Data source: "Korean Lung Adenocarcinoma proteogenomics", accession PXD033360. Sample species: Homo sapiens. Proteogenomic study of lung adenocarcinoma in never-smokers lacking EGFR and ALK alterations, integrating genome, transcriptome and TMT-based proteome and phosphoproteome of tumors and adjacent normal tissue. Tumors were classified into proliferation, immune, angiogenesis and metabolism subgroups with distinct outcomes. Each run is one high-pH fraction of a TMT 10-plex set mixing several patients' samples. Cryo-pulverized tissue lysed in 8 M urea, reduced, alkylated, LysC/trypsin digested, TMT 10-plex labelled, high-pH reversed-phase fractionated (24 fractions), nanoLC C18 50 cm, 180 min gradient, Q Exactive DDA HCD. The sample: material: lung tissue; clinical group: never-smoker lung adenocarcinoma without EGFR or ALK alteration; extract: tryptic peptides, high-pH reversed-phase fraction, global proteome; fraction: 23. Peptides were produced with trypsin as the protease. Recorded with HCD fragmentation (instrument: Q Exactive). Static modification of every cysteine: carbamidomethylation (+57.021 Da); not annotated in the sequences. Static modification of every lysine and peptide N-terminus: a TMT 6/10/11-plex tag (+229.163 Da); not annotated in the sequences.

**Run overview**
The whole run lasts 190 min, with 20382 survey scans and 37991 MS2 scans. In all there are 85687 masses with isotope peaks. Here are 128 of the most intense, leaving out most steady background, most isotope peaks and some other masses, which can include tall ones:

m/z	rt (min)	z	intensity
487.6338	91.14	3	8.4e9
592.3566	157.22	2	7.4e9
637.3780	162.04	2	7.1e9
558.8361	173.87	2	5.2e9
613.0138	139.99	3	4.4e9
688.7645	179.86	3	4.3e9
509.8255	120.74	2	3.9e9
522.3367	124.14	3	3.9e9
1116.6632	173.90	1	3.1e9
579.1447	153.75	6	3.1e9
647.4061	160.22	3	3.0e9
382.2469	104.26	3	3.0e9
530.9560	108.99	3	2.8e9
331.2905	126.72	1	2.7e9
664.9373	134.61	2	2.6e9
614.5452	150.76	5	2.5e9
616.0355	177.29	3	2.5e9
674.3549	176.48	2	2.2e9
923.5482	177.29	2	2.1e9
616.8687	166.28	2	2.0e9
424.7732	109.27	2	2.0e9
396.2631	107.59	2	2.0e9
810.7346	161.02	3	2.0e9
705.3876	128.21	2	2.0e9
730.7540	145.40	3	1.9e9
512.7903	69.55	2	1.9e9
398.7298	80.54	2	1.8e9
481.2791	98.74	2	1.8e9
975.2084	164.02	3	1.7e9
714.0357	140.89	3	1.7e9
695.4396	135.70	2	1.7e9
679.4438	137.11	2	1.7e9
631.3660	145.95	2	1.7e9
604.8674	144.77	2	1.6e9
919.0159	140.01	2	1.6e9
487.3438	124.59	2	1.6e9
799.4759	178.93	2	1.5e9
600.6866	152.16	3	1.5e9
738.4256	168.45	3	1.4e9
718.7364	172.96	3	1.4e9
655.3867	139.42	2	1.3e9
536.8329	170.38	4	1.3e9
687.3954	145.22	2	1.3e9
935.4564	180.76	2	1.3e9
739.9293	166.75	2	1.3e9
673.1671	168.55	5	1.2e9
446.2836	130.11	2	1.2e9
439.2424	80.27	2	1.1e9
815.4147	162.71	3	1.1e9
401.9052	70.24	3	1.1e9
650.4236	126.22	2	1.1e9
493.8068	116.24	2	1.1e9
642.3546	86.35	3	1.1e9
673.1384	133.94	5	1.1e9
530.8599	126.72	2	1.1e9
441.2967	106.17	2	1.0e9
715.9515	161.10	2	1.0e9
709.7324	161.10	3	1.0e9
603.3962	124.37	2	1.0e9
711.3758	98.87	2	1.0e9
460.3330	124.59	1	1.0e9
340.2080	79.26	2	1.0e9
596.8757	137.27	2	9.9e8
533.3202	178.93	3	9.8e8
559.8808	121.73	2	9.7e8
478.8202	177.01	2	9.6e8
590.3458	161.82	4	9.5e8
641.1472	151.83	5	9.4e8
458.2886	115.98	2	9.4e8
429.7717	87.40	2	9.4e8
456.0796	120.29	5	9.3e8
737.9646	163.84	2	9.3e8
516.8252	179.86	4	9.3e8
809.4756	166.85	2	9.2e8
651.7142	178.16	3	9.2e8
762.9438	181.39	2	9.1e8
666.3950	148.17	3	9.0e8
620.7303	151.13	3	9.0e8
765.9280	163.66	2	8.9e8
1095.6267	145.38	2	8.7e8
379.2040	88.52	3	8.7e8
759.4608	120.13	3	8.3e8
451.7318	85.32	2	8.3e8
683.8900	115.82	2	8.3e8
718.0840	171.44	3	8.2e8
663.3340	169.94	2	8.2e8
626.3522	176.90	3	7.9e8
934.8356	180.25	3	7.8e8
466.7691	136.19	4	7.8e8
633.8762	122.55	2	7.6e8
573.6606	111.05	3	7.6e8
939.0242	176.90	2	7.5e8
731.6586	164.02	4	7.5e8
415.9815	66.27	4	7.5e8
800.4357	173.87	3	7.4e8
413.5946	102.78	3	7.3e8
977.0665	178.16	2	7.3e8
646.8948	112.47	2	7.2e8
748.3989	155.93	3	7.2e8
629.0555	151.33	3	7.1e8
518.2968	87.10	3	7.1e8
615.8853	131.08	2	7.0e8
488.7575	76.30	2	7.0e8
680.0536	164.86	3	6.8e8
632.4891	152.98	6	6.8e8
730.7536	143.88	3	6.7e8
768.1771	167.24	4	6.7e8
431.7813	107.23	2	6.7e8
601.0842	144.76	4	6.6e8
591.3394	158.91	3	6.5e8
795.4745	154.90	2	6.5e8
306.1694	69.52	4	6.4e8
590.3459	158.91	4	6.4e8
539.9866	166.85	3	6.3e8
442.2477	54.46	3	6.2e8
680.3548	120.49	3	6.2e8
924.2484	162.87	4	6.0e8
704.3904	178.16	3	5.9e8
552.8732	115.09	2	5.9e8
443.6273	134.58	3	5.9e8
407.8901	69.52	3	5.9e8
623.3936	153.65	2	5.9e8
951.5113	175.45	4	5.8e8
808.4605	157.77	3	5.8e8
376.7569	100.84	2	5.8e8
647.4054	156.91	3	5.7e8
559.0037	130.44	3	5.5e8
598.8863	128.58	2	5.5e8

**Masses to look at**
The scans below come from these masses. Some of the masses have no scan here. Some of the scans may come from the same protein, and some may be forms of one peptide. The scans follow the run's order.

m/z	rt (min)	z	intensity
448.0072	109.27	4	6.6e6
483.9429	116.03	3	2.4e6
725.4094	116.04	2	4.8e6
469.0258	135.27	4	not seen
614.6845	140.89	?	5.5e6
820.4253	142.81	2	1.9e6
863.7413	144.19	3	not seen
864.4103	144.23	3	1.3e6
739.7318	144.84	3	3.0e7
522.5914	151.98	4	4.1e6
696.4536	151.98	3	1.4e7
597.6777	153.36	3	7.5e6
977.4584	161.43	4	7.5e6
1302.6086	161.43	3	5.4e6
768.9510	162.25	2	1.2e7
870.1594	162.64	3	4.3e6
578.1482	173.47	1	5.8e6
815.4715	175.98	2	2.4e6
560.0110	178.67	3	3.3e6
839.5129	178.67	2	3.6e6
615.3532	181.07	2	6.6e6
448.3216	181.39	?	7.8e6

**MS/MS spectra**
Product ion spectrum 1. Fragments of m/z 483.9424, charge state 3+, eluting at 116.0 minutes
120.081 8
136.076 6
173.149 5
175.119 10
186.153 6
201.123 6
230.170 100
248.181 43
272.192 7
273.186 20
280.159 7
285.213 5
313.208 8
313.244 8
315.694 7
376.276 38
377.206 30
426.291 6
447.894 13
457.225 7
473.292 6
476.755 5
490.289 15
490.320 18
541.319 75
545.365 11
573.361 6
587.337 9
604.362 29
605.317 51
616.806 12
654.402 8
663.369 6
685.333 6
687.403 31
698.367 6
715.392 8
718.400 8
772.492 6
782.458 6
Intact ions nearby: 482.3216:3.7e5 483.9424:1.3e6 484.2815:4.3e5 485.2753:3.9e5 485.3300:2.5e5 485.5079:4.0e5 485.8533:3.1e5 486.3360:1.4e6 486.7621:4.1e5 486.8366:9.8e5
Peptide candidates:
1. M[+15.9949]LDLQNNK, probability 0.99
Peak assignments: 230.170 cleaved tag; 541.319 b3-64; 605.317 b3; 376.276 y1; 377.206 b1; 604.362 y3; 490.320 y2; 490.289 b2; 587.337 y3-17; 718.400 b4; 715.392 y4-17; 654.402 b4-64; 782.458 b5-64; 426.291 b2-64; 473.292 y2-17

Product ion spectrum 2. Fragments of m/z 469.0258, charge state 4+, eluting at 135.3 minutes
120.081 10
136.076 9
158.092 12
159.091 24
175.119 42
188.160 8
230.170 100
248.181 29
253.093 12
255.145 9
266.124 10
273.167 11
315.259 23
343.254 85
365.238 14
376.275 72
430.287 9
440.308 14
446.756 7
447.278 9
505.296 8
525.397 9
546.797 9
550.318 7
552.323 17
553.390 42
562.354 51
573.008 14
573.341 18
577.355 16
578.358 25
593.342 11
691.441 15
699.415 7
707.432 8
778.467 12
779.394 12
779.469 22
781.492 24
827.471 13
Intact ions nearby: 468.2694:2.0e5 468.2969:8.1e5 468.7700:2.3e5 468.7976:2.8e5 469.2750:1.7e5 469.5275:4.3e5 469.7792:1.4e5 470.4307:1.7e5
Peptide candidates:
1. LPLLDHQGAHWK, probability 0.99
Peak assignments: 230.170 cleaved tag; 343.254 b1; 376.275 y1; 562.354 y2; 553.390 b3; 159.091 imm. W; 315.259 a1; 552.323 b8(2+); 440.308 b2; 827.471 y5; 253.093 internal-DH; 273.167 y2-17(2+); 266.124 internal-HQ; 525.397 a3; 546.797 y7(2+); 699.415 y3

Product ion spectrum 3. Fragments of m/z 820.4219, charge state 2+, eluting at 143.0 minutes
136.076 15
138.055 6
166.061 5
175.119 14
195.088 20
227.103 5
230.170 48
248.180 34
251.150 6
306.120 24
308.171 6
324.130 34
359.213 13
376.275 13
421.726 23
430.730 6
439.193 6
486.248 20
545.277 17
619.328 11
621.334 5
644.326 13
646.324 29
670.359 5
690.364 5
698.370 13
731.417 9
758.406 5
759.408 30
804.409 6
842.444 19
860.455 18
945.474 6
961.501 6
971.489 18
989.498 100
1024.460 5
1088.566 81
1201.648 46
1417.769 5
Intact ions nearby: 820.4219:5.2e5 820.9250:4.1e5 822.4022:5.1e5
Peptide candidates:
1. EGETITEVIHGEP, probability 0.99
Peak assignments: 989.498 b7; 1088.566 b8; 230.170 cleaved tag; 1201.648 b9; 324.130 internal-HGE; 759.408 b5; 646.324 b4; 306.120 internal-HGE-18; 195.088 internal-HG; 842.444 b6-18; 860.455 b6; 971.489 b7-18; 545.277 b3; 698.370 b11(2+); 359.213 b1; 731.417 a5; 251.150 internal-IH; 308.171 internal-IHG; 961.501 a7; 439.193 y4; 227.103 y2-18

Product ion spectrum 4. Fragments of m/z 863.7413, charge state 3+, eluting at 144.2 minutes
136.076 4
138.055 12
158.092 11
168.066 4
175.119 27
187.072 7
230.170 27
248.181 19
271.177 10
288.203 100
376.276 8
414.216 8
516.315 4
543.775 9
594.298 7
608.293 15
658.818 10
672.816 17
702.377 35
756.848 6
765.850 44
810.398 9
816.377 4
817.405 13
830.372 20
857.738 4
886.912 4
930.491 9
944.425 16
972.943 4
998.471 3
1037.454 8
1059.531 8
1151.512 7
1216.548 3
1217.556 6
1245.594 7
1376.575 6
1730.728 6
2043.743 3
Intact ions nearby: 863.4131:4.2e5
Peptide candidates:
1. YYRDSTAEEADELDGEIDLR, probability 0.99
Peak assignments: 288.203 y2; 765.850 b11(2+); 702.377 y6; 175.119 y1; 230.170 cleaved tag; 830.372 b12(2+); 672.816 b9(2+); 944.425 b14(2+); 608.293 b8(2+); 817.405 y7; 158.092 y1-17; 271.177 y2-17; 810.398 b4-17; 543.775 b7(2+); 930.491 y8; 414.216 b4(2+); 1037.454 b16(2+); 1059.531 y9; 1245.594 y11; 1151.512 b18(2+); 187.072 internal-AD; 756.848 b11-18(2+); 857.738 prec-18(3+); 516.315 y4; 972.943 b15(2+); 886.912 b13(2+); 136.076 imm. Y; 998.471 b6-17

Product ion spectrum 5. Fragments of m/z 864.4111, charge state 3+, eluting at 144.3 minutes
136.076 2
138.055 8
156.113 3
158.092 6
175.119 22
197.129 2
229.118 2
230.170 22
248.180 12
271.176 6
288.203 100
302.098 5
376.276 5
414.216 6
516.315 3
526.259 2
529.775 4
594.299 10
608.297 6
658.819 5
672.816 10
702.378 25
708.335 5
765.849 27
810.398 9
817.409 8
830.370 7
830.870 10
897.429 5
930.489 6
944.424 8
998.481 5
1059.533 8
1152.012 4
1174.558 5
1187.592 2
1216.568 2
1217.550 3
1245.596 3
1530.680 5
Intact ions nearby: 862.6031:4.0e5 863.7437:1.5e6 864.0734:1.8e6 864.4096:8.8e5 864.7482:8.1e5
Peptide candidates:
1. YYRDSTAEEADELDGEIDLR via the M+2 peak, probability 0.99
Peak assignments: 288.203 y2; 765.849 b11(2+); 702.378 y6; 175.119 y1; 230.170 cleaved tag; 830.870 b12(2+)+i; 672.816 b9(2+); 810.398 b4-17; 817.409 y7; 944.424 b14(2+); 1059.533 y9; 830.370 b12(2+); 158.092 y1-17; 608.297 b8(2+); 930.489 y8; 271.176 y2-17; 414.216 b4(2+); 897.429 b5-17; 302.098 internal-DGE; 998.481 b6-17; 1174.558 y10; 1530.680 b11; 708.335 b10(2+); 516.315 y4; 1245.596 y11; 136.076 imm. Y; 229.118 internal-LD

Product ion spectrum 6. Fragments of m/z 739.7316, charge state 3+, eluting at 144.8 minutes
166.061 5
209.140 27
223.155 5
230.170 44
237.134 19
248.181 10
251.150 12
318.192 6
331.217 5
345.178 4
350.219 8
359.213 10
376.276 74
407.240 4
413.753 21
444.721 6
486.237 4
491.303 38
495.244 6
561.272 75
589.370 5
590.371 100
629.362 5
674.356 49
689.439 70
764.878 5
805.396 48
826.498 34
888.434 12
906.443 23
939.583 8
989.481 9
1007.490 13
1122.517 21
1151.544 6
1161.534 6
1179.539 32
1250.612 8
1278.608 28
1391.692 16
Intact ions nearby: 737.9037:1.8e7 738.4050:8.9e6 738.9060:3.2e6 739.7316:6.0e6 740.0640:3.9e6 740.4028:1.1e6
Peptide candidates:
1. ESDIMTTN[+0.9840]GVIHVVDK, probability 0.98
Peak assignments: 590.371 y3; 561.272 b3; 376.276 y1; 689.439 y4; 674.356 b4; 805.396 b5; 230.170 cleaved tag; 491.303 y2; 826.498 y5; 1179.539 b9; 1278.608 b10; 209.140 internal-HV-28; 906.443 b6; 1122.517 b8; 413.753 y5(2+); 237.134 internal-HV; 1391.692 b11; 1007.490 b7; 251.150 internal-IH; 888.434 b6-18; 359.213 b1; 989.481 b7-18; 939.583 y6; 350.219 internal-VIH; 1250.612 a10; 1151.544 a9; 1161.534 b9-18; 331.217 a1; 764.878 b12(2+); 223.155 internal-IH-28; 407.240 internal-GVIH

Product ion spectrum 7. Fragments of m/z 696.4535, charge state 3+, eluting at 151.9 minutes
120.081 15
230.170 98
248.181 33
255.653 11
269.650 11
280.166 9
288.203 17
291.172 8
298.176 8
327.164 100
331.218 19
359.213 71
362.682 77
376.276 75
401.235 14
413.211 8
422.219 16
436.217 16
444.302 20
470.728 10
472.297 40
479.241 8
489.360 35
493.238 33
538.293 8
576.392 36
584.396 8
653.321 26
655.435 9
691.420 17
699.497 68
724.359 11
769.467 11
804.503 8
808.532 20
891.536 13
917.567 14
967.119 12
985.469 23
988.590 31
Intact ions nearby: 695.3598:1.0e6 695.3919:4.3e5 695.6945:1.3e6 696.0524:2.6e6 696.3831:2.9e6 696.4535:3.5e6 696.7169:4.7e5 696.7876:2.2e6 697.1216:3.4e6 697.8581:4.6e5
Peptide candidates:
1. EIPVTVYKPIIK, probability 0.99
Peak assignments: 230.170 cleaved tag; 376.276 y1; 359.213 b1; 699.497 y4; 472.297 b2; 489.360 y2; 808.532 y10(2+); 444.302 a2; 331.218 a1; 917.567 internal-PVTVYK; 769.467 b5; 280.166 internal-PVT-18; 298.176 internal-PVT
Probably co-isolated: GNHDAFNIPSLDSIK, 3+, precursor 696.05. Ions: 401.235 b2; 538.293 b3; 576.392 y3; 653.321 b4; 691.420 y4; 724.359 b5; 804.503 y5; 891.536 y6; 985.469 b7; 988.590 y7

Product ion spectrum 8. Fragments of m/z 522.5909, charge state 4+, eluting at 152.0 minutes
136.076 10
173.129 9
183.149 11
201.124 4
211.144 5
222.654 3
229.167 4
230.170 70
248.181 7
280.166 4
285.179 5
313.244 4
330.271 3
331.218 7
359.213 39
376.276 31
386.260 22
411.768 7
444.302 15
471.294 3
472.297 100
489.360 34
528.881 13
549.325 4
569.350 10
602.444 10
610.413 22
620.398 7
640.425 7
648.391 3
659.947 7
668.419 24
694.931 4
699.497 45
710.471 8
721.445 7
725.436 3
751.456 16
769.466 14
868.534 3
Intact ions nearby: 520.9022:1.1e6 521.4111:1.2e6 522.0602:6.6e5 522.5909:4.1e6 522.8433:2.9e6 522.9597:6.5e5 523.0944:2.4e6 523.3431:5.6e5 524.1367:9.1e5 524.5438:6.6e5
The same neutral mass as scan 7, in a different charge state and at about the same time. Recurring here: scan 7's b1, b2, b5, y1, y2 and y4.
Peptide candidates:
1. EIPVTVYKPIIK, probability 0.99
Peak assignments: 472.297 b2; 230.170 cleaved tag; 699.497 y4; 359.213 b1; 489.360 y2; 376.276 y1; 668.419 b4; 610.413 y6(2+); 751.456 b5-18; 444.302 a2; 769.466 b5; 528.881 y5(2+); 183.149 internal-IP-28; 136.076 imm. Y; 602.444 y3; 569.350 b3; 173.129 internal-VT-28; 710.471 y8(2+); 659.947 y7(2+); 331.218 a1; 721.445 internal-TVYK; 620.398 internal-VYK; 640.425 a4; 211.144 internal-IP; 694.931 b8(2+); 201.124 internal-VT; 868.534 b6

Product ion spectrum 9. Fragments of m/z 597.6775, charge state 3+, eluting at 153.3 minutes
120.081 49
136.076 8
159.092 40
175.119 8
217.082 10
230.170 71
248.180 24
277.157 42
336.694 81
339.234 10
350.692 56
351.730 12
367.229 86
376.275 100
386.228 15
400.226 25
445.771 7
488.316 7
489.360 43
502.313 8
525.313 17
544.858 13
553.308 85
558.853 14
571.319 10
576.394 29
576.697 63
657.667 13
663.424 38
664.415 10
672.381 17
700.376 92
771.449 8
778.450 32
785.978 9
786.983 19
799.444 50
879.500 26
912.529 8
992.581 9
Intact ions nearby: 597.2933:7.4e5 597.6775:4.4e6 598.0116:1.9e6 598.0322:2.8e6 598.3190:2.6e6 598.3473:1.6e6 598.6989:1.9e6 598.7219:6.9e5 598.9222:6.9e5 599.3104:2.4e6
Peptide candidates:
1. HWFVLTDSSLK, probability 0.99
Peak assignments: 376.275 y1; 700.376 b3; 367.229 b1; 553.308 b2; 230.170 cleaved tag; 350.692 b3(2+); 799.444 b4; 120.081 imm. F; 489.360 y2; 277.157 b2(2+); 159.092 imm. W; 663.424 y4; 778.450 y5; 576.394 y3; 879.500 y6; 400.226 b4(2+); 672.381 a3; 525.313 a2; 217.082 internal-TD; 339.234 a1; 992.581 y7; 771.449 a4; 912.529 b5

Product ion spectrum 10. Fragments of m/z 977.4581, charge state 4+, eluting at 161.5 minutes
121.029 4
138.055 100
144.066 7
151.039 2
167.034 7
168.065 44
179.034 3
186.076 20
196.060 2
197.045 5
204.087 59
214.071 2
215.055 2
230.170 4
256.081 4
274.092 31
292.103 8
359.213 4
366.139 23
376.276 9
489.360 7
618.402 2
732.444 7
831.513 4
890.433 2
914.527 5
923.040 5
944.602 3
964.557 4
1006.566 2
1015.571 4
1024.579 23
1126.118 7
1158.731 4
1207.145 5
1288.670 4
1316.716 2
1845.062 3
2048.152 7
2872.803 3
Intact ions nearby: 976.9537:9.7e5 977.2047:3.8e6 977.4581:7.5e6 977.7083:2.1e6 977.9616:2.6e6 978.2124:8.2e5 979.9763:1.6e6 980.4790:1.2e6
Peptide candidates:
1. EVN[+2059.7349]DTLLVNELK via the M+2 peak, probability 0.90
Peak assignments: 138.055 oxonium HexNAc fragment; 204.087 oxonium HexNAc; 168.065 oxonium HexNAc-2H2O; 274.092 oxonium NeuAc-H2O; 366.139 oxonium HexHexNAc; 1024.579 Y1(2+); 186.076 oxonium HexNAc-H2O; 376.276 y1; 292.103 oxonium NeuAc; 732.444 y4; 2048.152 Y1; 144.066 oxonium HexNAc fragment; 1126.118 Y2(2+); 489.360 y2; 923.040 Y0(2+); 1207.145 Y3(2+); 230.170 cleaved tag; 359.213 b1; 831.513 y5; 1158.731 y8; 1845.062 Y0; 944.602 y6; 618.402 y3

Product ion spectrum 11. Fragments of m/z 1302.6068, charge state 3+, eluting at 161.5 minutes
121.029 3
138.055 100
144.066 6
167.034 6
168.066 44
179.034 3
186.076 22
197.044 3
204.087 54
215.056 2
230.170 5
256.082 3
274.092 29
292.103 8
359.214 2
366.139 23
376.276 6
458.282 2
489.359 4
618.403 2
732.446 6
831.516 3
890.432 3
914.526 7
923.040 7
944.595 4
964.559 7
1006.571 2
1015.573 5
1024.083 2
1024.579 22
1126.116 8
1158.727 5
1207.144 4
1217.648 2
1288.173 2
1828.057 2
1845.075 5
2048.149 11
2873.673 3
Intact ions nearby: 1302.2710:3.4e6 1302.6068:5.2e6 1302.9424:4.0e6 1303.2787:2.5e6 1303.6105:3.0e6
Peptide candidates:
1. EVNDTLLVNELK, glycosylated (about 2061 Da of glycan, composition uncertain), probability 0.90
Peak assignments: 138.055 oxonium HexNAc fragment; 204.087 oxonium HexNAc; 168.066 oxonium HexNAc-2H2O; 366.139 oxonium HexHexNAc; 186.076 oxonium HexNAc-H2O; 1024.579 Y1(2+); 2048.149 Y1; 1126.116 Y2(2+); 923.040 Y0(2+); 376.276 y1; 144.066 oxonium HexNAc fragment; 732.446 y4; 1158.727 y8; 1845.075 Y0; 230.170 cleaved tag; 944.595 y6; 1207.144 Y3(2+); 489.359 y2; 831.516 y5; 618.403 y3; 359.214 b1; 458.282 b2; 1288.173 Y4(2+)

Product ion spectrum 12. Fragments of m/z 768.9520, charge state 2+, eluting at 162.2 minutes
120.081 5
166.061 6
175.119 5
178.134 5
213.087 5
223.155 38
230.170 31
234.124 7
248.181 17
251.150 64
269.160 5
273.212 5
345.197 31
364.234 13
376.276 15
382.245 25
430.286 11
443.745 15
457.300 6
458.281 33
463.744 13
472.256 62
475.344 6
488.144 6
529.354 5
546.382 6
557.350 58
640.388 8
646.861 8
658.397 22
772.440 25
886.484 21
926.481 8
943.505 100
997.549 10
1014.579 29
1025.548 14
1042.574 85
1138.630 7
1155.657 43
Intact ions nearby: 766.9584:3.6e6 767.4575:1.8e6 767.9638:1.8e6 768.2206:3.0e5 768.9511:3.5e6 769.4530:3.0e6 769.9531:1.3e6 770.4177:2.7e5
Peptide candidates:
1. DIVTNNGVIHLI, probability 0.99
Peak assignments: 943.505 b7; 1042.574 b8; 251.150 internal-IH; 557.350 b3; 1155.657 b9; 223.155 internal-IH-28; 458.281 b2; 345.197 b1; 230.170 cleaved tag; 1014.579 a8; 382.245 y3; 772.440 b5; 658.397 b4; 886.484 b6; 1025.548 b8-17; 364.234 y3-18; 430.286 a2; 640.388 b4-18; 646.861 b10(2+); 926.481 b7-17; 1138.630 b9-17; 529.354 a3

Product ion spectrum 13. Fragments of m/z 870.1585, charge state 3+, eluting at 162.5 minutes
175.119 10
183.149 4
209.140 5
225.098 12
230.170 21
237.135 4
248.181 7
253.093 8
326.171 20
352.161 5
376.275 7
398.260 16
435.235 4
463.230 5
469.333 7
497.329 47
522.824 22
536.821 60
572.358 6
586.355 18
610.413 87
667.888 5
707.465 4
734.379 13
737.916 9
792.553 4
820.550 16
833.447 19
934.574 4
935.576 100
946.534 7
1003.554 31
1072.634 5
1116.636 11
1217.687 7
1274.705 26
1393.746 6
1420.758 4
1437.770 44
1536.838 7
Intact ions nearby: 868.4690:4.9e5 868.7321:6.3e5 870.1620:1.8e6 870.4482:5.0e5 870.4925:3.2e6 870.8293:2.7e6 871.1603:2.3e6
Peptide candidates:
1. PAVLPIDHVYGTLGIVGATTTQR, probability 0.99
Peak assignments: 935.576 b7; 610.413 b4; 536.821 b8(2+); 497.329 b3; 1437.770 y14; 1003.554 y10; 1274.705 y13; 230.170 cleaved tag; 326.171 internal-PID; 833.447 y8; 586.355 b9(2+); 398.260 b2; 820.550 b6; 734.379 y7; 225.098 internal-DH-28; 1116.636 y11; 175.119 y1; 737.916 b12-18(2+); 253.093 internal-DH; 1536.838 y15; 469.333 a3; 1217.687 y12; 946.534 y9; 352.161 internal-DHV; 667.888 b10(2+); 463.230 internal-PIDH; 209.140 internal-HV-28; 1072.634 b8; 237.135 internal-HV; 707.465 b5; 792.553 a6

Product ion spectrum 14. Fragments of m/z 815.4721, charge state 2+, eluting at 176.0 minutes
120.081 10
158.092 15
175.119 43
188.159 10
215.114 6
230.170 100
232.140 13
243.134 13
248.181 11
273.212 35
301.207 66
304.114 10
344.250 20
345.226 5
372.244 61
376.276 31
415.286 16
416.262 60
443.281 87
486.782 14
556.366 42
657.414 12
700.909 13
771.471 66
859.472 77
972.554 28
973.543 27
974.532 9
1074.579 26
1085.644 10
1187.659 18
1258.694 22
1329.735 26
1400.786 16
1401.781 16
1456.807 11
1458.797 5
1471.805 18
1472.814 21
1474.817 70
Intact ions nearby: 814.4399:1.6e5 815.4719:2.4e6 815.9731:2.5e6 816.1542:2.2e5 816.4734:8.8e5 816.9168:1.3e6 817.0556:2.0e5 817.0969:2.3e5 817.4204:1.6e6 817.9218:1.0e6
Peptide candidates:
1. AAAITSDILEALGR, probability 0.99
Peak assignments: 230.170 cleaved tag; 443.281 b3; 859.472 b7; 771.471 y7; 301.207 b1; 372.244 b2; 416.262 y4; 175.119 y1; 556.366 b4; 273.212 a1; 972.554 b8; 1329.735 y13; 1074.579 y10; 1258.694 y12; 344.250 a2; 1187.659 y11; 415.286 a3; 158.092 y1-17; 243.134 internal-LE; 232.140 y2; 657.414 b5; 304.114 internal-TSD; 1085.644 b9; 215.114 y2-17; 345.226 y3

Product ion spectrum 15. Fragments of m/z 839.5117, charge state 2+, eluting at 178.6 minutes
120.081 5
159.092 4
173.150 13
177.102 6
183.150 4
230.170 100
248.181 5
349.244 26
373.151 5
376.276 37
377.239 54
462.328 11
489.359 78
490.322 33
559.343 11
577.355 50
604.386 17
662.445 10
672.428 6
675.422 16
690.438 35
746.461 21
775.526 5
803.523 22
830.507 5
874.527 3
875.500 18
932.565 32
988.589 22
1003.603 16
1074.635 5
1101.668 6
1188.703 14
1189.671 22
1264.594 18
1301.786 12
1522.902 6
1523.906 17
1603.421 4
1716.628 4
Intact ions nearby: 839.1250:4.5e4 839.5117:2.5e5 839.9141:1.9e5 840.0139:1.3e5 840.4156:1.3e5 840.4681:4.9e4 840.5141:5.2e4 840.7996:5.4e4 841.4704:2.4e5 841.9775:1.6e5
Peptide candidates:
1. FLSLLEAADLK, probability 0.99
Peak assignments: 230.170 cleaved tag; 489.359 y2; 377.239 b1; 577.355 b3; 376.276 y1; 690.438 b4; 490.322 b2; 932.565 b6; 349.244 a1; 803.523 b5; 1189.671 b9; 988.589 y7; 746.461 y5; 875.500 y6; 604.386 y3; 675.422 y4; 1003.603 b7; 1188.703 y9; 1301.786 y10; 559.343 b3-18; 462.328 a2; 662.445 a4; 672.428 b4-18; 1101.668 y8; 830.507 prec-18(2+); 120.081 imm. F; 1074.635 b8; 775.526 a5

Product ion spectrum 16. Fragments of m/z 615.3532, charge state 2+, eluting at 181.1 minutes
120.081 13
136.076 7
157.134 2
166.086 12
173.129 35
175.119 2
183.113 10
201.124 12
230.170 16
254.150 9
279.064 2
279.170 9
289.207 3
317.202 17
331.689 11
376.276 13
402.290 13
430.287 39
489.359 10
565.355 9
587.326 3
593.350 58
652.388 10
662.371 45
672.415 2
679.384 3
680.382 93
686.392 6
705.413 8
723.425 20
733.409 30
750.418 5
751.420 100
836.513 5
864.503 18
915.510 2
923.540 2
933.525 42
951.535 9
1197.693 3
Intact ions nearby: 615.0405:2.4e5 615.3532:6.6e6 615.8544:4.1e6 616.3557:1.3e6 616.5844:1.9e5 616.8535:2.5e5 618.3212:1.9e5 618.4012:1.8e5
Peptide candidates:
1. SLYSAISLF, probability 0.99
Peak assignments: 751.420 b5; 680.382 b4; 593.350 b3; 662.371 b4-18; 933.525 b7-18; 430.287 b2; 173.129 internal-IS-28; 733.409 b5-18; 723.425 a5; 864.503 b6; 317.202 b1; 230.170 cleaved tag; 120.081 imm. F; 402.290 a2; 166.086 y1; 201.124 internal-IS; 652.388 a4; 183.113 internal-IS-18; 951.535 b7; 565.355 a3; 279.170 y2; 136.076 imm. Y; 836.513 a6; 289.207 a1; 923.540 a7

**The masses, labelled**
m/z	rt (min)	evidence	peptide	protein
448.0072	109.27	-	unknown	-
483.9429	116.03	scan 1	M[+15.9949]LDLQNNK	ASPN
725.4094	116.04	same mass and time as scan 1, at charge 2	M[+15.9949]LDLQNNK	ASPN
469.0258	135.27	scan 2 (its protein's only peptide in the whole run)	LPLLDHQGAHWK	CLN3 (rests on one peptide)
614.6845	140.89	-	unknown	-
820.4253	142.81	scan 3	EGETITEVIHGEP	POSTN
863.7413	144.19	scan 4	YYRDSTAEEADELDGEIDLR	TRIOBP
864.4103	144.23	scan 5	YYRDSTAEEADELDGEIDLR via the M+2 peak	TRIOBP
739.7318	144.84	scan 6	ESDIMTTN[+0.9840]GVIHVVDK	POSTN
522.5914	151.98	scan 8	EIPVTVYKPIIK	a variant or close relative of POSTN
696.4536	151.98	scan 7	EIPVTVYKPIIK	a variant or close relative of POSTN
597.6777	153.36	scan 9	HWFVLTDSSLK	TRIOBP
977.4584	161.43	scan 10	EVN[+2059.7349]DTLLVNELK via the M+2 peak	POSTN
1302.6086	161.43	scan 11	EVNDTLLVNELK plus an N-glycan near 2061 Da; its composition is open	POSTN
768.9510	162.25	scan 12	DIVTNNGVIHLI	POSTN
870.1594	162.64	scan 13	PAVLPIDHVYGTLGIVGATTTQR	POSTN
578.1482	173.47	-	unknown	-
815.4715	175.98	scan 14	AAAITSDILEALGR	POSTN
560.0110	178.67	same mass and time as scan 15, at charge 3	FLSLLEAADLK	POSTN
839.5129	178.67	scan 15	FLSLLEAADLK	POSTN
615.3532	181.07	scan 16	SLYSAISLF	ASPN
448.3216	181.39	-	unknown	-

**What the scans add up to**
- Scans 1 and 16: 2 peptides of Asporin (ASPN, Q9BXN1). These scans cover residues 106-113 and 342-350 of its 380 residues.
- Scans 3, 6, 7, 8, 10, 11, 12, 13, 14 and 15: 8 peptides of Periostin (POSTN, Q15063) or of its close relatives.
- Scans 4, 5 and 9: 2 peptides of TRIO and F-actin-binding protein (TRIOBP, Q9H2D6). These scans cover residues 1810-1840 of its 2365 residues.